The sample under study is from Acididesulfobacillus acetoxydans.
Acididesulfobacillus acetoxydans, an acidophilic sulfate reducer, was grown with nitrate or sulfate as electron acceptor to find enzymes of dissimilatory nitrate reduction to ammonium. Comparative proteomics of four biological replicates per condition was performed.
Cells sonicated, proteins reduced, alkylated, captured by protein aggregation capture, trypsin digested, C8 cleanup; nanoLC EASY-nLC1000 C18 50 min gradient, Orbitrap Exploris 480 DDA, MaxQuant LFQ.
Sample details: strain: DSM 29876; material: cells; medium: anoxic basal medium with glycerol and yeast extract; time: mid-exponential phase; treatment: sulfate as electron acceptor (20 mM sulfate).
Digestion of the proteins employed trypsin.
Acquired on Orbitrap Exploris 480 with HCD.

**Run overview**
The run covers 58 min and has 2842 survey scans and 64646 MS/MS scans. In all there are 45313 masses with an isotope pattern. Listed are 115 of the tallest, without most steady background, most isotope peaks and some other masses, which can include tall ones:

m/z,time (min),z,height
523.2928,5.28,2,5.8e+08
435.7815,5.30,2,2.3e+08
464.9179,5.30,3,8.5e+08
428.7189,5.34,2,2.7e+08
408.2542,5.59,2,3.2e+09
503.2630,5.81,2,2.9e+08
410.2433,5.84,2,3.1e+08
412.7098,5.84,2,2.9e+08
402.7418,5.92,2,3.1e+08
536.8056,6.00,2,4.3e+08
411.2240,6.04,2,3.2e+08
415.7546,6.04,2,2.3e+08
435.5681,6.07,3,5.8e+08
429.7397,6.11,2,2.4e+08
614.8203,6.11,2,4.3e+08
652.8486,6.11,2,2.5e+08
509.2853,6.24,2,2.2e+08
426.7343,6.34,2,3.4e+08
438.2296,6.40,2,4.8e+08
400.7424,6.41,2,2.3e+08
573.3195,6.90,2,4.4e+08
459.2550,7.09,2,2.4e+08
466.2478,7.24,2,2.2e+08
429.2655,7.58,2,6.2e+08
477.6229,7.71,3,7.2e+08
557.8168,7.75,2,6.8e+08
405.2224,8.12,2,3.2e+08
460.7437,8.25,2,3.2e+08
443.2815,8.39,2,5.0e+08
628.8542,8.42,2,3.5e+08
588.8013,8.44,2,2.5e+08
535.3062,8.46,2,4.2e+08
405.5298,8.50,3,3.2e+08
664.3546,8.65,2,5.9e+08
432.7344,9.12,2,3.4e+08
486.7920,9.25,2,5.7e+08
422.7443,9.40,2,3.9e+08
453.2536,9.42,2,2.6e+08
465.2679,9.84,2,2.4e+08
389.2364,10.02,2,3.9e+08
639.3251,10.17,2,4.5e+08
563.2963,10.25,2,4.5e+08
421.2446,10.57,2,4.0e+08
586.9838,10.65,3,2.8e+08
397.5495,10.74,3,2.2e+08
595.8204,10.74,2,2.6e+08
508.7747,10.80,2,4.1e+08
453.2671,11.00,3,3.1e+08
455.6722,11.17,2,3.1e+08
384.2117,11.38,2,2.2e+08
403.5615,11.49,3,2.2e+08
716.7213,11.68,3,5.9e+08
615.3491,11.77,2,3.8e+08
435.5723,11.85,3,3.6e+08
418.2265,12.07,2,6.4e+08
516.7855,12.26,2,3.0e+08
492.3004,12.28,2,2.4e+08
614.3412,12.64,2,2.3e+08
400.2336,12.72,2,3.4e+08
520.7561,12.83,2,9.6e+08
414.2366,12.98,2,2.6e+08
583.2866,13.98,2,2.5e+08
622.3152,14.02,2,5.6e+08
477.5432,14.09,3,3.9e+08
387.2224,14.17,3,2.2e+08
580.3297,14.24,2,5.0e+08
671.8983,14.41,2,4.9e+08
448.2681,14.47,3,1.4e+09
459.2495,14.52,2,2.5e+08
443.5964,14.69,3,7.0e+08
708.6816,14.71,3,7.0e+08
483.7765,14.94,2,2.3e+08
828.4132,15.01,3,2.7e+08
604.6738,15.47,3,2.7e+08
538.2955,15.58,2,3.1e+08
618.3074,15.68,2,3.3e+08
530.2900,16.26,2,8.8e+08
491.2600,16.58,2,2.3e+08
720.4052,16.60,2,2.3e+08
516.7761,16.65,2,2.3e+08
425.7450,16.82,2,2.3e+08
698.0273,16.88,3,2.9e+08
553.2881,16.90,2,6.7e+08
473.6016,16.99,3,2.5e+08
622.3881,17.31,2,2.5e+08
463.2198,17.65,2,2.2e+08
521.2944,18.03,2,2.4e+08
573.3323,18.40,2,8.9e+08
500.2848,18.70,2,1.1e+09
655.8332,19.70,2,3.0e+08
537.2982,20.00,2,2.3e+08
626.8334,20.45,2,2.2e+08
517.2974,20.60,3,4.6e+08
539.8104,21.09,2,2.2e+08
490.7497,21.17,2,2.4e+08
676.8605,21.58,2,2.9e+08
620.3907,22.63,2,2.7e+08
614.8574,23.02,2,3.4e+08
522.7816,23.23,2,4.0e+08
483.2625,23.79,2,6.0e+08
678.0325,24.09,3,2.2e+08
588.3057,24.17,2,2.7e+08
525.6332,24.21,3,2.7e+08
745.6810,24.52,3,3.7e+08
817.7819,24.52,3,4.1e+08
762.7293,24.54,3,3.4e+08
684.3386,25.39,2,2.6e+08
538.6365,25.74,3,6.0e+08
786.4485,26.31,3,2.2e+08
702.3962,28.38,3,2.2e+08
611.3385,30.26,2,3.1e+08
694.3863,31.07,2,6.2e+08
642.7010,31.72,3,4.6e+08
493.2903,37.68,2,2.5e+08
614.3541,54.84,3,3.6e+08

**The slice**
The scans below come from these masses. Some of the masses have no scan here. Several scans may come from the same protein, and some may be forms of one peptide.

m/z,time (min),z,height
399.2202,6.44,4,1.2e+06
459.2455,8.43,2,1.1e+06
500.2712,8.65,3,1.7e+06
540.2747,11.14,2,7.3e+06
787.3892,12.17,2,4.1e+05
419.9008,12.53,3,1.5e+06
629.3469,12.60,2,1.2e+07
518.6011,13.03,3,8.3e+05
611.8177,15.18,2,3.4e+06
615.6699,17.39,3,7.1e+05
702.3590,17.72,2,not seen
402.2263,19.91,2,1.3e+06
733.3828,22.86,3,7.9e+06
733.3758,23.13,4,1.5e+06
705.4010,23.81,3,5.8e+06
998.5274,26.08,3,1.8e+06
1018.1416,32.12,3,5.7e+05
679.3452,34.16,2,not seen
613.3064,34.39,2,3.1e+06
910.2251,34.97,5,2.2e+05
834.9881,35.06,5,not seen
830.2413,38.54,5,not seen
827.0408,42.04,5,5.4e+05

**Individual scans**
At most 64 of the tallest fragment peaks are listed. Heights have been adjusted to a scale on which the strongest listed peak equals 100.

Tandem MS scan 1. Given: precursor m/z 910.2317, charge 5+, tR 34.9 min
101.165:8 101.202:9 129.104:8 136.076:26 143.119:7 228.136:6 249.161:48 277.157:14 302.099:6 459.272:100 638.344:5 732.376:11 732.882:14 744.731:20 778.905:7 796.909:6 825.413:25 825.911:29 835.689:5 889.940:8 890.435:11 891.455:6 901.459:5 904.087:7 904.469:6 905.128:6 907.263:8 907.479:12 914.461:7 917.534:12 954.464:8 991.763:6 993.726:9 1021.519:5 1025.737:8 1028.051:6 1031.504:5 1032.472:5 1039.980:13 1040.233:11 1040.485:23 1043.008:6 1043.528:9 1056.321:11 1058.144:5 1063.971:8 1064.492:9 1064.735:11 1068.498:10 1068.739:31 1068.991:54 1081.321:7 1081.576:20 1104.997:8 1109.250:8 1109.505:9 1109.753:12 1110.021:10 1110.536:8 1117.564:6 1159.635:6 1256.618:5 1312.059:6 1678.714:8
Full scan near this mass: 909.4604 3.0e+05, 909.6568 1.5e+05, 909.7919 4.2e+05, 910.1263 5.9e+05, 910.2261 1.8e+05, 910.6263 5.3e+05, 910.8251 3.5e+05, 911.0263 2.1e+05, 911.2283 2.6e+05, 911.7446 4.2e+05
Suggested sequence: LYDGEDVEGFNQKDLKDLMQEGDEEGEGMSGVDPRYVINR
Conf.: 90%
Fragment ions: imm. Y 136.08, a2 249.16, b2 277.16, int. DGE 302.10, y7++ 459.27, y11++ 638.34, y13++ 732.38, y13++ M+1 732.88, y14++ 796.91, y15++ 825.41, y15++ M+1 825.91, y16++ 889.94, y16++ M+1 890.44, y7 917.53, y17++ 954.46, b18-H2O++ 1031.50, b18++ 1040.49, y20++ 1105.00, b23-NH3++ 1312.06

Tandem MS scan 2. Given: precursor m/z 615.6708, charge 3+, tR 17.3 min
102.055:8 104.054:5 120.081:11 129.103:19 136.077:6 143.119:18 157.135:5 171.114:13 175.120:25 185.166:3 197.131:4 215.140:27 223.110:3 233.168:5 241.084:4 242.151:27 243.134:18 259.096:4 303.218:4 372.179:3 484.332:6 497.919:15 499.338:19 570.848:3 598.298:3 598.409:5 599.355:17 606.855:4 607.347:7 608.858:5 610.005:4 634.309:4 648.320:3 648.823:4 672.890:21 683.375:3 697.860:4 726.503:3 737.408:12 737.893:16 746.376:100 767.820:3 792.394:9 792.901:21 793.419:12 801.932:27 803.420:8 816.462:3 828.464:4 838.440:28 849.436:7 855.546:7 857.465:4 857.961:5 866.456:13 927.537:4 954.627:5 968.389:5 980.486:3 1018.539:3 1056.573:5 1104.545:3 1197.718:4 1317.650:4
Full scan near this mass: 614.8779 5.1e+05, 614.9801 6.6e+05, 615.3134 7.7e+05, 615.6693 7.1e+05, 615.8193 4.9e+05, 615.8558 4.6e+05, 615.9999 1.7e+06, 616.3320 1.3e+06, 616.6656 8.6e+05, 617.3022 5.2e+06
Suggested sequence: LEEEFGGEVEKVPVKR
Conf.: 99%
Fragment ions: imm. E 102.06, imm. F 120.08, y1 175.12, a2 215.14, b2 243.13, y2 303.22, b3 372.18, y4 499.34, y10++ 570.85, y5 598.41, y11++ 599.36, y12++ 672.89, y6 726.50, y13++ 737.41, y14-NH3++ 793.42, y14++ 801.93, y7 855.55, y15++ 866.46, y8 954.63

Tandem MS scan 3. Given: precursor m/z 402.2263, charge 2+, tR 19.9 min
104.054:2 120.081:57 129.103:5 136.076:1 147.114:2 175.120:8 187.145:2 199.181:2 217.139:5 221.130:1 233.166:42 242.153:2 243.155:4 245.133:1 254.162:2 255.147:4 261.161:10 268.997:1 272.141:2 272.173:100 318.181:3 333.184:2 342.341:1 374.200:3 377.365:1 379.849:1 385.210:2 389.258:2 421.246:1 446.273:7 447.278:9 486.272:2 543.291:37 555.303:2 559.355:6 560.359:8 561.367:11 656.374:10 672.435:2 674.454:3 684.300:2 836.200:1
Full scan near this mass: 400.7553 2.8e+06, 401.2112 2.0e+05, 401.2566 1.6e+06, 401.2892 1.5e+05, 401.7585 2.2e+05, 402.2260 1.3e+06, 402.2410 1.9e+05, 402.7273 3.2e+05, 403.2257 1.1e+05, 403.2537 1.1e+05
Suggested sequence: FLGVDPR
Conf.: 95%
Fragment ions: imm. F 120.08, y1 175.12, a2 233.17, y2-H2O 254.16, y2-NH3 255.15, b2 261.16, y2 272.17, b3 318.18, int. LGVD 385.21, y4 486.27, y5 543.29, y6 656.37

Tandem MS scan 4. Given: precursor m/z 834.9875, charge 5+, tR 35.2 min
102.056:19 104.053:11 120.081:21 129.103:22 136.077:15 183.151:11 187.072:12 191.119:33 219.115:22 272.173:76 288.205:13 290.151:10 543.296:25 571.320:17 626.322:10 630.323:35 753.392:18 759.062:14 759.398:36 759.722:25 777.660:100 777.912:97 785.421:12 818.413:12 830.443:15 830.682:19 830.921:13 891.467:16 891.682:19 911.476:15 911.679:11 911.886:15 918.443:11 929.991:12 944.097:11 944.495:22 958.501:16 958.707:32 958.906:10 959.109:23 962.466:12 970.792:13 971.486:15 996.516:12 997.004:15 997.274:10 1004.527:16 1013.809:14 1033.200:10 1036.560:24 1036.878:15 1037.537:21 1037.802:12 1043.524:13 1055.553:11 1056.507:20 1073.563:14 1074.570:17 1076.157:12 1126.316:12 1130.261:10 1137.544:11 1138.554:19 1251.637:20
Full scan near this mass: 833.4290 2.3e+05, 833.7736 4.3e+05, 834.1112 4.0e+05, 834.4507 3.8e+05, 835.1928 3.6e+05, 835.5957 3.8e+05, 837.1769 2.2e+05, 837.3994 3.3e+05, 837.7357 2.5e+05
Suggested sequence: LRLYDGEDVEGFNQKDLKDLMQEGDEEGEGMSGVDPR
Conf.: 60%
Fragment ions: imm. E 102.06, imm. M 104.05, imm. F 120.08, imm. Y 136.08, y2 272.17, y5 543.30, y6 630.32, y17++ 911.89, b8 962.47, b17++ 997.00, b9-H2O 1043.52, b27+++ 1056.51, b30+++ 1137.54

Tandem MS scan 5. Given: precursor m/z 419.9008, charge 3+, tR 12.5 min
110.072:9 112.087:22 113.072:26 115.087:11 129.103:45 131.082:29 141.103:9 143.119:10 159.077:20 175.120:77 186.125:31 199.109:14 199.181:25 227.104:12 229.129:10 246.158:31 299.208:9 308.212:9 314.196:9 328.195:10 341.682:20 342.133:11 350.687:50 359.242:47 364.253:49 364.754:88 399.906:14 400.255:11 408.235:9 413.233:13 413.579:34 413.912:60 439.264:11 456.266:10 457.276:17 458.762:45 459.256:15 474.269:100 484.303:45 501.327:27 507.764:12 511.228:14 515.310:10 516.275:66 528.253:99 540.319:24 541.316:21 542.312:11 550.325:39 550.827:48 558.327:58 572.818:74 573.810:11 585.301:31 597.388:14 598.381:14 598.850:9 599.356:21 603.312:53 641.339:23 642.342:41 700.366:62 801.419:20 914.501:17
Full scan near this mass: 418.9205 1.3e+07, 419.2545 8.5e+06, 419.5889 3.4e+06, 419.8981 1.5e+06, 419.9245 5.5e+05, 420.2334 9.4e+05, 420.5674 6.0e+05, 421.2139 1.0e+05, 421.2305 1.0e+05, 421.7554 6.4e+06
Suggested sequence: GTGKLTPEDIAR
Conf.: 99%
Fragment ions: imm. R-NH3 112.09, a2 131.08, b2 159.08, y1 175.12, y2-NH3 229.13, y2 246.16, int. GKL 299.21, b7++ 328.20, y6-H2O++ 341.68, int. PED 342.13, y6++ 350.69, y3 359.24, int. TGKL 400.26, b5-H2O 439.26, b5 457.28, y4 474.27, b6-H2O 540.32, b6 558.33, y5-H2O 585.30, y5 603.31, y6 700.37, y7 801.42, y8 914.50

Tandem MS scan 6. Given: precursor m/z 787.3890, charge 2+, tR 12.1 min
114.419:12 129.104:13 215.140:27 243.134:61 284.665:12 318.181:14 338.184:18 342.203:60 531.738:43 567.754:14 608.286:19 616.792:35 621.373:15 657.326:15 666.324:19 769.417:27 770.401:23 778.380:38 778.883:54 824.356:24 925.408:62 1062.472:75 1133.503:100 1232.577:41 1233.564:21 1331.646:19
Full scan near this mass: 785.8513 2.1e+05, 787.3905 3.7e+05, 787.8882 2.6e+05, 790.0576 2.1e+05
Suggested sequence: ELVVAHTNENEYR
Conf.: 99%
Fragment ions: a2 215.14, b2 243.13, y2 338.18, b3 342.20, y8++ 531.74, y10-NH3++ 608.29, y10++ 616.79, y11-H2O++ 657.33, y11++ 666.32, precursor-H2O++ 778.38, precursor-NH3++ 778.88, y6 824.36, y7 925.41, y8 1062.47, y9 1133.50, y10 1232.58, y11 1331.65

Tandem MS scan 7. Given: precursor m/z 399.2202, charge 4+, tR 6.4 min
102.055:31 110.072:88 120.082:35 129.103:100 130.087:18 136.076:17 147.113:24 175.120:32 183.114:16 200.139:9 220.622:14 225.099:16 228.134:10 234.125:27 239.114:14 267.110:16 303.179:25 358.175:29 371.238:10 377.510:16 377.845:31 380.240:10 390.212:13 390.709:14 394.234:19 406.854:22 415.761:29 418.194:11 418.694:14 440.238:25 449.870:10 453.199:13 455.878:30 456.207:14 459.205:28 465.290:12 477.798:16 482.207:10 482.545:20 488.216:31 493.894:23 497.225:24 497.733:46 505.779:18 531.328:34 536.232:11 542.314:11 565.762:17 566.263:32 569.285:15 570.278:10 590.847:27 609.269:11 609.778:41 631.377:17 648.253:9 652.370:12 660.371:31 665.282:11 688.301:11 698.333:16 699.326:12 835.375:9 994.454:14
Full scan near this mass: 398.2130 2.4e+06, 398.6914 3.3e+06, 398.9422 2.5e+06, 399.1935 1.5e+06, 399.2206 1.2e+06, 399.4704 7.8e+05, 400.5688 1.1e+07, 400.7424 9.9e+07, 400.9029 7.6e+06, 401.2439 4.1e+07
Suggested sequence: KEYDEVAKKEVQK
Conf.: 90%
Fragment ions: imm. E 102.06, y1-H2O 129.10, y1-NH3 130.09, imm. Y 136.08, y1 147.11, y6-H2O++ 371.24, y6++ 380.24, y7++ 415.76, b7++ 418.19, y8++ 465.29, b4 536.23, y5 631.38, b5-NH3 648.25, b5 665.28, b7 835.38

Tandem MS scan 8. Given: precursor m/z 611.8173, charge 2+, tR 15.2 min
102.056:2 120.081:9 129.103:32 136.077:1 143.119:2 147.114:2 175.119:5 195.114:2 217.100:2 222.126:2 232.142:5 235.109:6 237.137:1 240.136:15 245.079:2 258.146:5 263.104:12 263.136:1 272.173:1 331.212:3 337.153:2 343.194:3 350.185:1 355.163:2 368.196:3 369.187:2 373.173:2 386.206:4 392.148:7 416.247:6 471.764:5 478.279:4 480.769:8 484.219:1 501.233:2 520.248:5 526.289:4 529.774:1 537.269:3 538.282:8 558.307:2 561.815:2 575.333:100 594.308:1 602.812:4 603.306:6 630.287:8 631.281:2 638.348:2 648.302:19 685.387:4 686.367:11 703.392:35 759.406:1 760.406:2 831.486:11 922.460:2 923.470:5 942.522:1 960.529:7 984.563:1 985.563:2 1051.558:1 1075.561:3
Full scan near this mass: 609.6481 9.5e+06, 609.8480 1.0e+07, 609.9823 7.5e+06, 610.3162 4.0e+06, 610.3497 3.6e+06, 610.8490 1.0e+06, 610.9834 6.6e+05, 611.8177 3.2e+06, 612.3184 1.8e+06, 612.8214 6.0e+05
Suggested sequence: FDEKQPFVGR
Conf.: 99%
Fragment ions: imm. E 102.06, imm. F 120.08, y1 175.12, y2 232.14, a2 235.11, int. EK-H2O 240.14, int. DE 245.08, int. EK 258.15, b2 263.10, y3 331.21, int. DEK-H2O 355.16, int. EKQ-H2O 368.20, int. DEK 373.17, int. EKQ 386.21, b3 392.15, y7++ 416.25, y8-H2O++ 471.76, y4 478.28, y8++ 480.77, int. DEKQ 501.23, b4 520.25, y9-NH3++ 529.77, y9++ 538.28, y5-NH3 558.31, y5 575.33, precursor-H2O++ 602.81, precursor-NH3++ 603.31, b5-H2O 630.29, b5-NH3 631.28, b5 648.30, y6-NH3 686.37, y6 703.39, y7 831.49, y8-H2O 942.52, y8 960.53, y9 1075.56

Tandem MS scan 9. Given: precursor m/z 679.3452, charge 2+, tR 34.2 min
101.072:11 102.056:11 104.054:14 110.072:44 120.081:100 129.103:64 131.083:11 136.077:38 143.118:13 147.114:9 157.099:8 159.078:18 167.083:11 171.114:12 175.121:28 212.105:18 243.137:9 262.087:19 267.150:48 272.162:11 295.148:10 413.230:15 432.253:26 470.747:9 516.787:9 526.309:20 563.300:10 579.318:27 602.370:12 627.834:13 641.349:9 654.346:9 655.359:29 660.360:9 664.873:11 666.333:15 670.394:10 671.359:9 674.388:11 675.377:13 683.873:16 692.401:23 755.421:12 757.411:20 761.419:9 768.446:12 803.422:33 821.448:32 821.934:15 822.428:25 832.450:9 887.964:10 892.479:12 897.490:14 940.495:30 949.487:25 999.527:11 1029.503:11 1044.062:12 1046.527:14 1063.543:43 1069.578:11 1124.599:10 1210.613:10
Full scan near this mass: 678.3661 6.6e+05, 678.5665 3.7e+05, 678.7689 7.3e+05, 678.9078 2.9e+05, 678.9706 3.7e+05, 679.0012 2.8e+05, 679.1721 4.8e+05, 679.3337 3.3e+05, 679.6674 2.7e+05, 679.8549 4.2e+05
Suggested sequence: FFNQELFGLDK
Conf.: 99%
Fragment ions: imm. Q 101.07, imm. E 102.06, imm. F 120.08, y1-H2O 129.10, y1 147.11, a2 267.15, b2 295.15, y4 432.25, y5 579.32, y6-H2O 674.39, y6-NH3 675.38, y6 692.40, y7-H2O 803.42, y7 821.45, y8 949.49, y9-NH3 1046.53, y9 1063.54, y10 1210.61
Further peaks fit a co-eluting peptide: SALPNSEILIHQPLIGGHGLSGQATEIEIHTR [z=5] - b2 159.08, y1 175.12, b3 272.16, y3 413.23, y5 655.36, y6 768.45, y7 897.49, y9 1069.58

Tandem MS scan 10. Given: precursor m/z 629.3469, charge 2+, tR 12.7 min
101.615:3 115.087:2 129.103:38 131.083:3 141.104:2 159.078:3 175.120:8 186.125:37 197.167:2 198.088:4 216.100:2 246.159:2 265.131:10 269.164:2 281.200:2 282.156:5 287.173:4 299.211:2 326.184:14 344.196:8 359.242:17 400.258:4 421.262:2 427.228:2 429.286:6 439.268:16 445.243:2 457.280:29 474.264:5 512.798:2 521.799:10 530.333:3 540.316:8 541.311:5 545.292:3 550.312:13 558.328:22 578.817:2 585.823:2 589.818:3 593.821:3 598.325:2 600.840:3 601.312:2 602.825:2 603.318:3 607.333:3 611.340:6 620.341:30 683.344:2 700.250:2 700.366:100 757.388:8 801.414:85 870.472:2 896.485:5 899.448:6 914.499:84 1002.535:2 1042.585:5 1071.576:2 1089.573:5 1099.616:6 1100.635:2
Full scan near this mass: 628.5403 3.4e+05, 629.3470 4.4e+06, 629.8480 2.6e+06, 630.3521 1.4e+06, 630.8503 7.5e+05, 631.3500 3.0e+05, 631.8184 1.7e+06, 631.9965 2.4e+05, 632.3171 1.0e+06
The same neutral mass as scan 5, in a different charge state and at about the same time. Shared peaks include that scan's y1, y2, y3, y4, y5, y6, y7 and y8.
Suggested sequence: GTGKLTPEDIAR
Conf.: 99%
Fragment ions: a2 131.08, b2 159.08, y1 175.12, int. GK 186.13, b3-H2O 198.09, b3 216.10, y2 246.16, int. TGK-H2O 269.16, int. TGK 287.17, int. GKL 299.21, b4-H2O 326.18, b4 344.20, y3 359.24, int. TGKL 400.26, a5 429.29, b5-H2O 439.27, b5 457.28, y4 474.26, y9-H2O++ 512.80, y9++ 521.80, a6 530.33, b6-H2O 540.32, y10-H2O++ 541.31, y10++ 550.31, b6 558.33, y11++ 600.84, y5 603.32, precursor-H2O++ 620.34, y6-NH3 683.34, y6 700.37, y7 801.41, y8-H2O 896.49, b9 899.45, y8 914.50, y9 1042.59, y10 1099.62

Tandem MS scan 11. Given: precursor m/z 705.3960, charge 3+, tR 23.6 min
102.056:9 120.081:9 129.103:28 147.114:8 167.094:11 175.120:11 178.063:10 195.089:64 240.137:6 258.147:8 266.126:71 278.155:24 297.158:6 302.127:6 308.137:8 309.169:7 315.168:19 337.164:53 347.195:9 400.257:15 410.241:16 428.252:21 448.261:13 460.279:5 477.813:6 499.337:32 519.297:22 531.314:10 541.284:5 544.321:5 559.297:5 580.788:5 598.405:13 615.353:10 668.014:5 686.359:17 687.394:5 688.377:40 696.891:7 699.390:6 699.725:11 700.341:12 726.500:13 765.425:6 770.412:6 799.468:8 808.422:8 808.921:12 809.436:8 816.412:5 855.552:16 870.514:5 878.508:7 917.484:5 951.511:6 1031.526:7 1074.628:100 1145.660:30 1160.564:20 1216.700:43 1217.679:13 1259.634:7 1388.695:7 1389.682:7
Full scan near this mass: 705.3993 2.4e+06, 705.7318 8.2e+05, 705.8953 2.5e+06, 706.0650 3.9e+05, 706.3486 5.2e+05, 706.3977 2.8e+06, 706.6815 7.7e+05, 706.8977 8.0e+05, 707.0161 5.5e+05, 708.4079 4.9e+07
Relative to scan 2, this peptide measures about 269.18 Da heavier. Shared peaks include scan 2's y1, y4, y5, y6 and y7.
Suggested sequence: LRLEEEFGGEVEKVPVKR
Conf.: 99%
Fragment ions: imm. E 102.06, imm. F 120.08, y1 175.12, y8++ 477.81, y4 499.34, b10++ 580.79, y5 598.41, precursor-H2O+++ 699.39, precursor-NH3+++ 699.73, y6 726.50, b6 770.41, b14++ 808.42, b14++ M+1 808.92, y7 855.55, b7 917.48, b9 1031.53, b10 1160.56, b11 1259.63, b12 1388.70
Further peaks fit a co-eluting peptide: GHAAPVLYAALAEK [z=2] - y1 147.11, b2 195.09, b3 266.13, b4 337.16, y3 347.20, y4 460.28, y5 531.31, y7 765.43, b8 809.44, y8 878.51, b10 951.51, y10 1074.63, y11 1145.66, y12 1216.70

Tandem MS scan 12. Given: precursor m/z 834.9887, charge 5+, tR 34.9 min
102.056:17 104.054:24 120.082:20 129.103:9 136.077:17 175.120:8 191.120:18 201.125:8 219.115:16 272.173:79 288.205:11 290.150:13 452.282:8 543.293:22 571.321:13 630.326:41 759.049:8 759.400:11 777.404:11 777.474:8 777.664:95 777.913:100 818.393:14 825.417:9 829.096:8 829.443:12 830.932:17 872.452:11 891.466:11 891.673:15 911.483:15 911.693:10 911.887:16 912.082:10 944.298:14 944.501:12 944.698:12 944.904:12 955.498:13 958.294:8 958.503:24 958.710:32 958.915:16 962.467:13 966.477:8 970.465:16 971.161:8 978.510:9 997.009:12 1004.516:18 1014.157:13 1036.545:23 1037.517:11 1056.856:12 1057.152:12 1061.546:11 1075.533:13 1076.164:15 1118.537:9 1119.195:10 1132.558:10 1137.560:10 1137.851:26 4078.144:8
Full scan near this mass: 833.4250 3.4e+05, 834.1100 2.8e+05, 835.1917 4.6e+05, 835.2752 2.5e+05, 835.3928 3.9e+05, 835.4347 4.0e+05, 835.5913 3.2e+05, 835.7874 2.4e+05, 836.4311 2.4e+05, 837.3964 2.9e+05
Suggested sequence: LRLYDGEDVEGFNQKDLKDLMQEGDEEGEGMSGVDPR
Conf.: 90%
Fragment ions: imm. E 102.06, imm. M 104.05, imm. F 120.08, imm. Y 136.08, y1 175.12, y2 272.17, y5 543.29, y6 630.33, y8 818.39, b8 962.47, b25+++ 970.47, b9 1061.55

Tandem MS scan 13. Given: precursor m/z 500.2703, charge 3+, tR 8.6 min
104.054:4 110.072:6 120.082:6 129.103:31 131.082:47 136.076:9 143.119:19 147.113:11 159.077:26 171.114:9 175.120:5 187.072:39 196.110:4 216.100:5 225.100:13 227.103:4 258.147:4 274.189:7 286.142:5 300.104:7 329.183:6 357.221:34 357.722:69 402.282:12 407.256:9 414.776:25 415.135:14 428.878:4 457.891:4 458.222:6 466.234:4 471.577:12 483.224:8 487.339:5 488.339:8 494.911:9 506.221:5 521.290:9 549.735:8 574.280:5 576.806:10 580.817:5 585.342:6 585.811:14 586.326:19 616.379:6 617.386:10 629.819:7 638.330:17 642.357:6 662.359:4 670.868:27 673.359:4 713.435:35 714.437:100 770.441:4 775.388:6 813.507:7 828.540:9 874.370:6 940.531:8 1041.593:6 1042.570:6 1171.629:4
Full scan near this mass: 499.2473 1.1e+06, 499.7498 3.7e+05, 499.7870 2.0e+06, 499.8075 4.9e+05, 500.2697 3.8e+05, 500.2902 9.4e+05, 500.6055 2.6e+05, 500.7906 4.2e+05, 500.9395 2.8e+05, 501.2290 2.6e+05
Suggested sequence: SAGIETGGPYKKYK
Conf.: 90%
Fragment ions: y1-H2O 129.10, a2 131.08, imm. Y 136.08, y1 147.11, b2 159.08, b3 216.10, b4 329.18, b5 458.22, y9++ 521.29, y10-H2O++ 576.81, y10++ 585.81, y11++ 642.36, y12-NH3++ 662.36, y12++ 670.87, y8 940.53, b12-H2O 1171.63

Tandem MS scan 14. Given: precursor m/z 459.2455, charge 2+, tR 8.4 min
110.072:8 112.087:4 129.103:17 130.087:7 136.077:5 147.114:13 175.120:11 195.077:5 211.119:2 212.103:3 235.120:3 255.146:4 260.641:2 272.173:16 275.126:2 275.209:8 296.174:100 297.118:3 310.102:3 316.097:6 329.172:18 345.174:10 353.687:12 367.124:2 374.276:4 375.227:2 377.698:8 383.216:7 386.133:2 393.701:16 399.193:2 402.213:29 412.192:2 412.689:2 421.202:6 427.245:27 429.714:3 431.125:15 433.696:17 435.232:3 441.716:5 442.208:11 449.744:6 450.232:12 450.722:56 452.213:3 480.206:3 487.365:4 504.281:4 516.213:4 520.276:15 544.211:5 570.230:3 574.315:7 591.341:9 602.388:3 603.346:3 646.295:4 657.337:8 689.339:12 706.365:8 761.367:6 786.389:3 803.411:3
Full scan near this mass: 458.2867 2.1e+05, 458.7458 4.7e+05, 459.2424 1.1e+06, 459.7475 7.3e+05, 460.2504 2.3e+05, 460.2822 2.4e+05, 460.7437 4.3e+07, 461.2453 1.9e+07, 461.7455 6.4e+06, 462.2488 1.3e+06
Suggested sequence: (-17.03)-QGM(+15.99)DLVKK
Conf.: 99%
Fragment ions: y1-H2O 129.10, y1-NH3 130.09, y1 147.11, y2 275.21, b3 316.10, b4-CH4SO 367.12, y3 374.28, precursor-CH4SO++ 427.25, b4 431.13, y4 487.37, a5 516.21, b5 544.21, y5 602.39

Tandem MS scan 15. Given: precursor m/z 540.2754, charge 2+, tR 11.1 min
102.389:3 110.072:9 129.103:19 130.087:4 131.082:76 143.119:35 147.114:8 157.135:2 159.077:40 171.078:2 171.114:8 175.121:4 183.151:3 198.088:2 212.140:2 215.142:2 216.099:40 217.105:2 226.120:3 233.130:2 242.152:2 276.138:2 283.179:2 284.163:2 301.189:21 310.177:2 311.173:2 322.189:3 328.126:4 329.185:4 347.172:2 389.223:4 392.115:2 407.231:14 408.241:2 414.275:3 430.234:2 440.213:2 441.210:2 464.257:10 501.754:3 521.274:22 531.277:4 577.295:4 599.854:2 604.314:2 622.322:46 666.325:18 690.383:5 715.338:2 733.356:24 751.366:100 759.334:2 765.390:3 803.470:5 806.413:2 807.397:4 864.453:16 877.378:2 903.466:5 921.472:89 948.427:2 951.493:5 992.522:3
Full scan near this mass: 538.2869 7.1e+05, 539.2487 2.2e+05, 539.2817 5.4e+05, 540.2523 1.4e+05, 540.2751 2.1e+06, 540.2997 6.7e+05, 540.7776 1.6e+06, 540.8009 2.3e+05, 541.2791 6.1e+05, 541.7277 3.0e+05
Relative to scan 13, the neutral mass is about 419.25 Da lighter. Recurring here: that scan's b2, b3, b4 and y1. Shifted by that mass: that scan's y8 to 521.27 (y5 here).
Suggested sequence: SAGIETGGPYK
Conf.: 99%
Fragment ions: y1-H2O 129.10, y1-NH3 130.09, a2 131.08, int. GI-CO 143.12, y1 147.11, b2 159.08, int. GI 171.11, b3-H2O 198.09, b3 216.10, int. AGI 242.15, a4 301.19, y2 310.18, b4-H2O 311.17, b4 329.19, y3-H2O 389.22, y3 407.23, b5-H2O 440.21, y4 464.26, y5 521.27, y6-H2O 604.31, y6 622.32, y7-H2O 733.36, y7 751.37, y8 864.45, y9-H2O 903.47, y9 921.47
Further peaks fit a co-eluting peptide: KSVVPQLHGD [z=2] - y3 328.13, b4 414.28, y4 441.21, y6 666.33, y7 765.39, y9 951.49

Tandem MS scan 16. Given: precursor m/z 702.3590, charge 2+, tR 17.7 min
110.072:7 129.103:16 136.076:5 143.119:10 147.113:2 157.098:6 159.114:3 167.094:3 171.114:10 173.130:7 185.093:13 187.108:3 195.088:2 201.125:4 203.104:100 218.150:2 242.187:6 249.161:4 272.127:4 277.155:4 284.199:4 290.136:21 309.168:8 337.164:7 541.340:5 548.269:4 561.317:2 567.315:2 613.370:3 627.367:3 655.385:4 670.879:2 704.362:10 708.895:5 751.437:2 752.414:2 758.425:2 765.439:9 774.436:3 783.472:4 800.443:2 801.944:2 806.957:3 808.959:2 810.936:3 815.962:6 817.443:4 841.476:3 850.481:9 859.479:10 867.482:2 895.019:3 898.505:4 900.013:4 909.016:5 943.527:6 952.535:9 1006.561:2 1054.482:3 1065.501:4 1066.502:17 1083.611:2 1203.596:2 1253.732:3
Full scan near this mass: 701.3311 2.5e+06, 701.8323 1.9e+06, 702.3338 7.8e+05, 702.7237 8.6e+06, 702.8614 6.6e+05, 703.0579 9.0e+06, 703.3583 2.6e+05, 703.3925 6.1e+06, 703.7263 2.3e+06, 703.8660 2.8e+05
Suggested sequence: SIEEQIGVSENAK
Conf.: 90%
Fragment ions: y1-H2O 129.10, y1 147.11, a2 173.13, b2 201.13, y2 218.15, y5 548.27, y7 704.36, y8 817.44, y11 1203.60
Further peaks fit a co-eluting peptide: AVIKENKNGKGIYLTSVSPS [z=3] - b2 171.11, y2 203.10, b3 284.20, y3 290.14, b5 541.34, b7 783.47

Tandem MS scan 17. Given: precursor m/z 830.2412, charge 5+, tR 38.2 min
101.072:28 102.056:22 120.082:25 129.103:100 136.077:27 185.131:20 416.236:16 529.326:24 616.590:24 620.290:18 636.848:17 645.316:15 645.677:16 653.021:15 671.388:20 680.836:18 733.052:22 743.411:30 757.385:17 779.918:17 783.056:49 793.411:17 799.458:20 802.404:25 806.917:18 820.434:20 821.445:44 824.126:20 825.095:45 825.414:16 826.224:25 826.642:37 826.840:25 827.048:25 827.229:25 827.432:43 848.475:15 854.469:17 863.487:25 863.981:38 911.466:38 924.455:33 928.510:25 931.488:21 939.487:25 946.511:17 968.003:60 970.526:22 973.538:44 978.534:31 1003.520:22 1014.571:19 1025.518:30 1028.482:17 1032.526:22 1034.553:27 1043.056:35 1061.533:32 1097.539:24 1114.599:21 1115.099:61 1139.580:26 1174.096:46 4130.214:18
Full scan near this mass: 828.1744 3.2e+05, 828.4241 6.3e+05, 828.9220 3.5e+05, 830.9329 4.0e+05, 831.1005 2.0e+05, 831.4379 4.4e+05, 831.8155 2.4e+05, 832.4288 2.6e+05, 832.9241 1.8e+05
Suggested sequence: LQEHQVLM(+15.99)EDVQKGGLLQETEQDLLDKFSLHPLATK
Conf.: 90%
Fragment ions: imm. Q 101.07, imm. E 102.06, imm. F 120.08, y1-H2O 129.10, b10++ 620.29, b17+++ 645.68, y14++ 799.46, precursor-H2O^5 826.64, precursor-NH3^5 826.84, b7 848.48, y15++ 863.49, y15++ M+1 863.98, b16++ 911.47, b17++ 968.00, y17++ 978.53, y18-NH3++ 1034.55, y18++ 1043.06

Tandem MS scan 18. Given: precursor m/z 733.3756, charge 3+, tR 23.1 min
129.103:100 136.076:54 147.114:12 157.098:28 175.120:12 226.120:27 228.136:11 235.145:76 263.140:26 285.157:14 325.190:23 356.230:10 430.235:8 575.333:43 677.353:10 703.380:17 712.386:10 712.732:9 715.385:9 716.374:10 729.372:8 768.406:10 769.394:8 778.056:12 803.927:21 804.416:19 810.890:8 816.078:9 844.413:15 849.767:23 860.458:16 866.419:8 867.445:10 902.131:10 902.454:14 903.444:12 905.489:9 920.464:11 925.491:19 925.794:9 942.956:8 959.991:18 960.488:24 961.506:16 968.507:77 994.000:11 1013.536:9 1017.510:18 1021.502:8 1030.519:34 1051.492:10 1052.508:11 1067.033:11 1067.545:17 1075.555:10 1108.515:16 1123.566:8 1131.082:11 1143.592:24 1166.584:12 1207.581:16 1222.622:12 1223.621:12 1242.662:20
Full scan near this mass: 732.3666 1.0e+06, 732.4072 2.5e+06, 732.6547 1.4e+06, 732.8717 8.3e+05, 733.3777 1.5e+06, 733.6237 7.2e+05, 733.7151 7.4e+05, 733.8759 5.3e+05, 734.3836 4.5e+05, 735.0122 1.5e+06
Against scan 8, the neutral mass is about 975.48 Da heavier. Shared peaks include that scan's y1, y5, y6 and y9. Shifted by that mass, divided by the ion's charge: scan 8's y8++ to 968.51 (y17++ here).
Suggested sequence: YVSELANAKFDEKQPFVGR
Conf.: 90%
Fragment ions: imm. Y 136.08, y1 175.12, a2 235.15, b2 263.14, y5 575.33, y6 703.38, y13++ 768.41, y14++ 803.93, y15++ 860.46, y17-NH3++ 959.99, y17-NH3++ M+1 960.49, y17++ 968.51, y9 1075.56, b10 1123.57, y10 1222.62, y10 M+1 1223.62
Further peaks fit a co-eluting peptide: GVAGVTNAQVDLGKNEAVVSGSAGRDEMAK [z=4] - y1 147.11, b2 157.10, b3 228.14, b4 285.16, y11 1108.52, y12 1207.58

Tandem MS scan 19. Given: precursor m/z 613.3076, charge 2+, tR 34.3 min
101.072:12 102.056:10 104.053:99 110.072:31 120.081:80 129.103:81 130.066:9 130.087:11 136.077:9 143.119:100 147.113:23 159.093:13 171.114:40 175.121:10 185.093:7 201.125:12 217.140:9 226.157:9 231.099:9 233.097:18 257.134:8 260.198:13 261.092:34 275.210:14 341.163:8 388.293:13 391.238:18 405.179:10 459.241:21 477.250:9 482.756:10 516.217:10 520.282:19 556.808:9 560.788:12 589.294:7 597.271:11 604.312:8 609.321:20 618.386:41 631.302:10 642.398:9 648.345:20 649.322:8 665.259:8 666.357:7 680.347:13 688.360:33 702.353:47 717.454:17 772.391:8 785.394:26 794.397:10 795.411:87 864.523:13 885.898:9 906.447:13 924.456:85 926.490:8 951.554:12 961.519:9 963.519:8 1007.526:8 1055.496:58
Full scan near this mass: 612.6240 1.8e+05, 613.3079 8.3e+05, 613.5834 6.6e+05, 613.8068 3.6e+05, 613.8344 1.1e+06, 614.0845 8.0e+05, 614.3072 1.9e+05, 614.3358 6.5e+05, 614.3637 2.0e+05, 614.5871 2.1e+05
Suggested sequence: GLMEFQEMLK
Conf.: 99%
Fragment ions: imm. Q 101.07, imm. E 102.06, imm. M 104.05, imm. F 120.08, y1-H2O 129.10, y1-NH3 130.09, a2 143.12, y1 147.11, b2 171.11, int. ME-CO 233.10, y2 260.20, int. ME 261.09, y3 391.24, int. EFQ 405.18, y4 520.28, y5 648.35, y6 795.41, y7-H2O 906.45, y7 924.46, y8 1055.50
Further peaks fit a co-eluting peptide: TPKLDELEHGPWPSFVTEIKK [z=4] - y2 275.21, y3 388.29, y5 618.39, y6 717.45, y7 864.52, b8 926.49, y8 951.55

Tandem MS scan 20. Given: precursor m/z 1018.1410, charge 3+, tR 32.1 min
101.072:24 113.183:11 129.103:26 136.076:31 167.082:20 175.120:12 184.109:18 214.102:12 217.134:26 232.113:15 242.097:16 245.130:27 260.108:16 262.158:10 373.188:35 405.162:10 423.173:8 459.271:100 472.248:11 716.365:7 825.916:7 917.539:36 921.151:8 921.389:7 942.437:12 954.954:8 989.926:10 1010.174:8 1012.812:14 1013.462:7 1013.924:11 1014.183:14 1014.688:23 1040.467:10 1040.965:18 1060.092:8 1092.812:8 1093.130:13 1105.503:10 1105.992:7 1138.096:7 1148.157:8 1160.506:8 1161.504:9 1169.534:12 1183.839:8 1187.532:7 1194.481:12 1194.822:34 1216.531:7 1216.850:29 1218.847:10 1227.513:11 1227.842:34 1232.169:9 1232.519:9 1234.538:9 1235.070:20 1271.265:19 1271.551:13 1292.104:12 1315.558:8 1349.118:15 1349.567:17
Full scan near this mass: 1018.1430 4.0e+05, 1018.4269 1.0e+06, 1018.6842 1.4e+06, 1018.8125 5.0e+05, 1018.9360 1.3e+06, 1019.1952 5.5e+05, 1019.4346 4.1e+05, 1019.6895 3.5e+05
Suggested sequence: DLKDLMQEGDEEGEGMSGVDPRYVINR
Conf.: 60%
Fragment ions: imm. Q 101.07, imm. Y 136.08, y1 175.12, y7++ 459.27, b4 472.25, b6 716.37, y7 917.54, b9-NH3 1013.46, y19++ 1040.47, y19++ M+1 1040.97, y21-NH3++ 1160.51, y22++ 1234.54

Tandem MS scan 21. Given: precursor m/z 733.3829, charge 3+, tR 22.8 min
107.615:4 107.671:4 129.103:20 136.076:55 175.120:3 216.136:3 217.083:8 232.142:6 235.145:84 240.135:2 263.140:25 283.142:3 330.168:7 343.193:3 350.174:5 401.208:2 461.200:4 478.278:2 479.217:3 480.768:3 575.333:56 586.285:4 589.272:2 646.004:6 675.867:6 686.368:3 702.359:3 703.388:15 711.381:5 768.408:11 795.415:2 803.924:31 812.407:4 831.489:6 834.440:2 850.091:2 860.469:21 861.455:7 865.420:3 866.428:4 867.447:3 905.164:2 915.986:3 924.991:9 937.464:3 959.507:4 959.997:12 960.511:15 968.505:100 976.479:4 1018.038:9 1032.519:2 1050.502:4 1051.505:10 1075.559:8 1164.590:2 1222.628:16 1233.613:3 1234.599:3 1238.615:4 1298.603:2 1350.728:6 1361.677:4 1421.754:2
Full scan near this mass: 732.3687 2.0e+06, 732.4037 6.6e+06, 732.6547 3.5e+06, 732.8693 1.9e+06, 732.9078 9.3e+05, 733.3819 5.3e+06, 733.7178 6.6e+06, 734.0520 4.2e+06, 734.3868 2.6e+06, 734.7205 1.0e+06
Same precursor as scan 18 and at about the same time. The peaks in common include that scan's y5, y6, y9, y10, y13++, y14++, y15++ and y17++.
Suggested sequence: YVSELANAKFDEKQPFVGR
Conf.: 99%
Fragment ions: imm. Y 136.08, y1 175.12, int. SE 217.08, y2 232.14, a2 235.15, b2 263.14, int. SEL 330.17, b3 350.17, int. SELA 401.21, b4-H2O 461.20, y4 478.28, b4 479.22, y8++ 480.77, y5 575.33, y17+++ 646.00, y11++ 675.87, y6-NH3 686.37, y6 703.39, y12++ 711.38, y13++ 768.41, y14-NH3++ 795.42, y14++ 803.92, b14++ 812.41, y7 831.49, y15++ 860.47, y16-H2O++ 915.99, y16++ 924.99, y17-H2O++ 959.51, y17-NH3++ 960.00, y17++ 968.51, y18++ 1018.04, y9 1075.56, y10 1222.63, b11 1238.62, y11 1350.73, y12 1421.75
Further peaks fit a co-eluting peptide: AAASINAYLNGENR [z=2] - y5 589.27, y6 702.36, y7 865.42, y9 1050.50

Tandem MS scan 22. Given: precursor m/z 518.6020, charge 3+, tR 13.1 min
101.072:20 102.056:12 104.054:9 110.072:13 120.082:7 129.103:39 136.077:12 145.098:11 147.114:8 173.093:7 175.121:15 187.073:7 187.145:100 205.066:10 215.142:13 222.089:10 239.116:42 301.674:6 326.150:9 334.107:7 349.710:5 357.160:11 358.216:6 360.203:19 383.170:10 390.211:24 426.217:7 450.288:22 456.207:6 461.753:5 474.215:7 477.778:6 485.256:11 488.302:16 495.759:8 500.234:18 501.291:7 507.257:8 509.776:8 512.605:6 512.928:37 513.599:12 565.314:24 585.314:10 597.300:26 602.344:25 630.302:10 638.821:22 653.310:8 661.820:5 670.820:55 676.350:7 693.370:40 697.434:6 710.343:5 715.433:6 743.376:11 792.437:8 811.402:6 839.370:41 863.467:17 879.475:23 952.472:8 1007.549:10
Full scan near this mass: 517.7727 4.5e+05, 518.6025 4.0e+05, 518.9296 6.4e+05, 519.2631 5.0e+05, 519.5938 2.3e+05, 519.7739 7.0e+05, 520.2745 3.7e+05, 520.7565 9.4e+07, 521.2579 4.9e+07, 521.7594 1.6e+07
Suggested sequence: AYRFDGELNKANR
Conf.: 99%
Fragment ions: imm. E 102.06, imm. F 120.08, imm. Y 136.08, y1 175.12, y5++ 301.67, y6-NH3++ 349.71, y6++ 358.22, y3 360.20, y4 488.30, precursor-H2O+++ 512.61, precursor-NH3+++ 512.93, y5-NH3 585.31, y5 602.34, b5 653.31, b6 710.34, y6 715.43, b7 839.37, b8 952.47
Further peaks fit a co-eluting peptide: TIM(+15.99)GEQSVQDFRK [z=3] - y1 147.11, b2 215.14, y3 450.29, y4 565.31, y5 693.37, y7 879.48

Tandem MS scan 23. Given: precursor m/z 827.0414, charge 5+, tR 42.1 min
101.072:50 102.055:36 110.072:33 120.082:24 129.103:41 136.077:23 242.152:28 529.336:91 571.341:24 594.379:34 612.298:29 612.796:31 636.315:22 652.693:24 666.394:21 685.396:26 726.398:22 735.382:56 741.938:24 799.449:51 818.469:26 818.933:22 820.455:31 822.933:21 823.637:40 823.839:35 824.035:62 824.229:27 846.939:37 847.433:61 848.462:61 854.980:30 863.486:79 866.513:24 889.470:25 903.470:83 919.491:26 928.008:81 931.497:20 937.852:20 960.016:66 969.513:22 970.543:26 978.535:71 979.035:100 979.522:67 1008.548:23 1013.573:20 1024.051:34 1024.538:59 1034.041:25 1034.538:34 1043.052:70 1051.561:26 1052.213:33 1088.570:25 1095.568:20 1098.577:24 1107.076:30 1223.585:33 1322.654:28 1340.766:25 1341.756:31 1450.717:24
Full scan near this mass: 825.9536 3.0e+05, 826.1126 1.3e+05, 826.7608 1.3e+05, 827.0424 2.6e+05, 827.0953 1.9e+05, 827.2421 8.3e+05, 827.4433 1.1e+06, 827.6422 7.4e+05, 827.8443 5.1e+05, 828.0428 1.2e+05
Against scan 17, the neutral mass is about 16.00 Da lighter. The peaks in common include that scan's b7, y14++, y15++, y17++ and y18++. Shifted by that mass, divided by the ion's charge: scan 17's b10++ to 612.30, b16++ to 903.47, b17++ to 960.02.
Suggested sequence: LQEHQVLMEDVQKGGLLQETEQDLLDKFSLHPLATK
Conf.: 99%
Fragment ions: imm. Q 101.07, imm. E 102.06, imm. H 110.07, imm. F 120.08, y1-H2O 129.10, b2 242.15, y5 529.34, y10++ 571.34, b10++ 612.30, b10++ M+1 612.80, b5 636.32, y17+++ 652.69, y6 666.39, y12++ 685.40, b6 735.38, y13++ 741.94, y14++ 799.45, precursor-NH3^5 823.64, precursor-NH3^5 M+1 823.84, precursor-NH3^5 M+2 824.04, precursor-NH3^5 M+3 824.23, b15++ 846.94, b15++ M+1 847.43, b7 848.46, y15-NH3++ 854.98, y15++ 863.49, y8 866.51, b16++ 903.47, y16-NH3++ 919.49, y16++ 928.01, b17++ 960.02, y17-H2O++ 969.51, y17++ 978.54, y17++ M+1 979.04, b8 979.52, y27+++ 1008.55, y9 1013.57, b18++ 1024.05, y18-H2O++ 1034.04, y18-NH3++ 1034.54, y18++ 1043.05, y28+++ 1051.56, b19++ 1088.57, y19-NH3++ 1098.58, y19++ 1107.08, b10 1223.59, b11 1322.65, b12 1450.72

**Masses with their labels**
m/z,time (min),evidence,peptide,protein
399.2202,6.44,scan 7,KEYDEVAKKEVQK,PrkA serine protein kinase C-terminal domain (A0A8S0XBH5)
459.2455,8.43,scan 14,(-17.03)-QGM(+15.99)DLVKK,PrkA serine protein kinase C-terminal domain (A0A8S0XBH5)
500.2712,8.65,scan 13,SAGIETGGPYKKYK,PrkA serine protein kinase C-terminal domain (A0A8S0XBH5)
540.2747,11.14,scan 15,SAGIETGGPYK,PrkA serine protein kinase C-terminal domain (A0A8S0XBH5)
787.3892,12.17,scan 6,ELVVAHTNENEYR,PrkA serine protein kinase C-terminal domain (A0A8S0XBH5)
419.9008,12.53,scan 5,GTGKLTPEDIAR,2Fe-2S ferredoxin-type iron-sulfur binding domain protein (A0A8S0WPD4)
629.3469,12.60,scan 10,GTGKLTPEDIAR,2Fe-2S ferredoxin-type iron-sulfur binding domain protein (A0A8S0WPD4)
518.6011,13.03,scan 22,AYRFDGELNKANR,PrkA serine protein kinase C-terminal domain (A0A8S0XBH5)
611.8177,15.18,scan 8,FDEKQPFVGR,Citramalate synthase (A0A8S0VVG6)
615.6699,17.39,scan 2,LEEEFGGEVEKVPVKR,PrkA serine protein kinase C-terminal domain (A0A8S0XBH5)
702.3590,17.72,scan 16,SIEEQIGVSENAK,PrkA serine protein kinase C-terminal domain (A0A8S0XBH5)
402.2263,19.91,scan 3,FLGVDPR,2Fe-2S ferredoxin-type iron-sulfur binding domain protein (A0A8S0WPD4)
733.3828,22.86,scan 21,YVSELANAKFDEKQPFVGR,Citramalate synthase (A0A8S0VVG6)
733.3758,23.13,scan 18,YVSELANAKFDEKQPFVGR,Citramalate synthase (A0A8S0VVG6)
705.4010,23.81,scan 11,LRLEEEFGGEVEKVPVKR,PrkA serine protein kinase C-terminal domain (A0A8S0XBH5)
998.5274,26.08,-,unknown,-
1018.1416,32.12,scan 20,DLKDLMQEGDEEGEGMSGVDPRYVINR (uncertain),"PrkA serine protein kinase C-terminal domain (A0A8S0XBH5), if the peptide is right"
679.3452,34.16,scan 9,FFNQELFGLDK,PrkA serine protein kinase C-terminal domain (A0A8S0XBH5)
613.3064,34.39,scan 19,GLMEFQEMLK,PrkA serine protein kinase C-terminal domain (A0A8S0XBH5)
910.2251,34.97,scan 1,LYDGEDVEGFNQKDLKDLMQEGDEEGEGMSGVDPRYVINR,PrkA serine protein kinase C-terminal domain (A0A8S0XBH5)
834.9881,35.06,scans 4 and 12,LRLYDGEDVEGFNQKDLKDLMQEGDEEGEGMSGVDPR,PrkA serine protein kinase C-terminal domain (A0A8S0XBH5)
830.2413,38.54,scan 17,LQEHQVLM(+15.99)EDVQKGGLLQETEQDLLDKFSLHPLATK,2Fe-2S ferredoxin-type iron-sulfur binding domain protein (A0A8S0WPD4)
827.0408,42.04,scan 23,LQEHQVLMEDVQKGGLLQETEQDLLDKFSLHPLATK,2Fe-2S ferredoxin-type iron-sulfur binding domain protein (A0A8S0WPD4)

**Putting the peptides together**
- Scans 1, 2, 6, 7, 9, 11, 12, 13, 14, 15, 16, 19 and 22: 13 peptides of PrkA serine protein kinase C-terminal domain (DEACI_1900, A0A8S0XBH5). These scans cover residues 50-74, 172-189, 236-258, 288-300, 370-419, 468-480 and 528-540 of its 633 residues. Scans 4 and 20 may belong here too.
- Scans 3, 5, 10, 17 and 23: 3 peptides of 2Fe-2S ferredoxin-type iron-sulfur binding domain protein (DEACI_1302, A0A8S0WPD4). These scans cover residues 60-71, 95-130 and 309-315 of its 638 residues.
- Scans 8, 18 and 21: 2 peptides of Citramalate synthase (DEACI_0065, A0A8S0VVG6). These scans cover residues 336-354 of its 585 residues.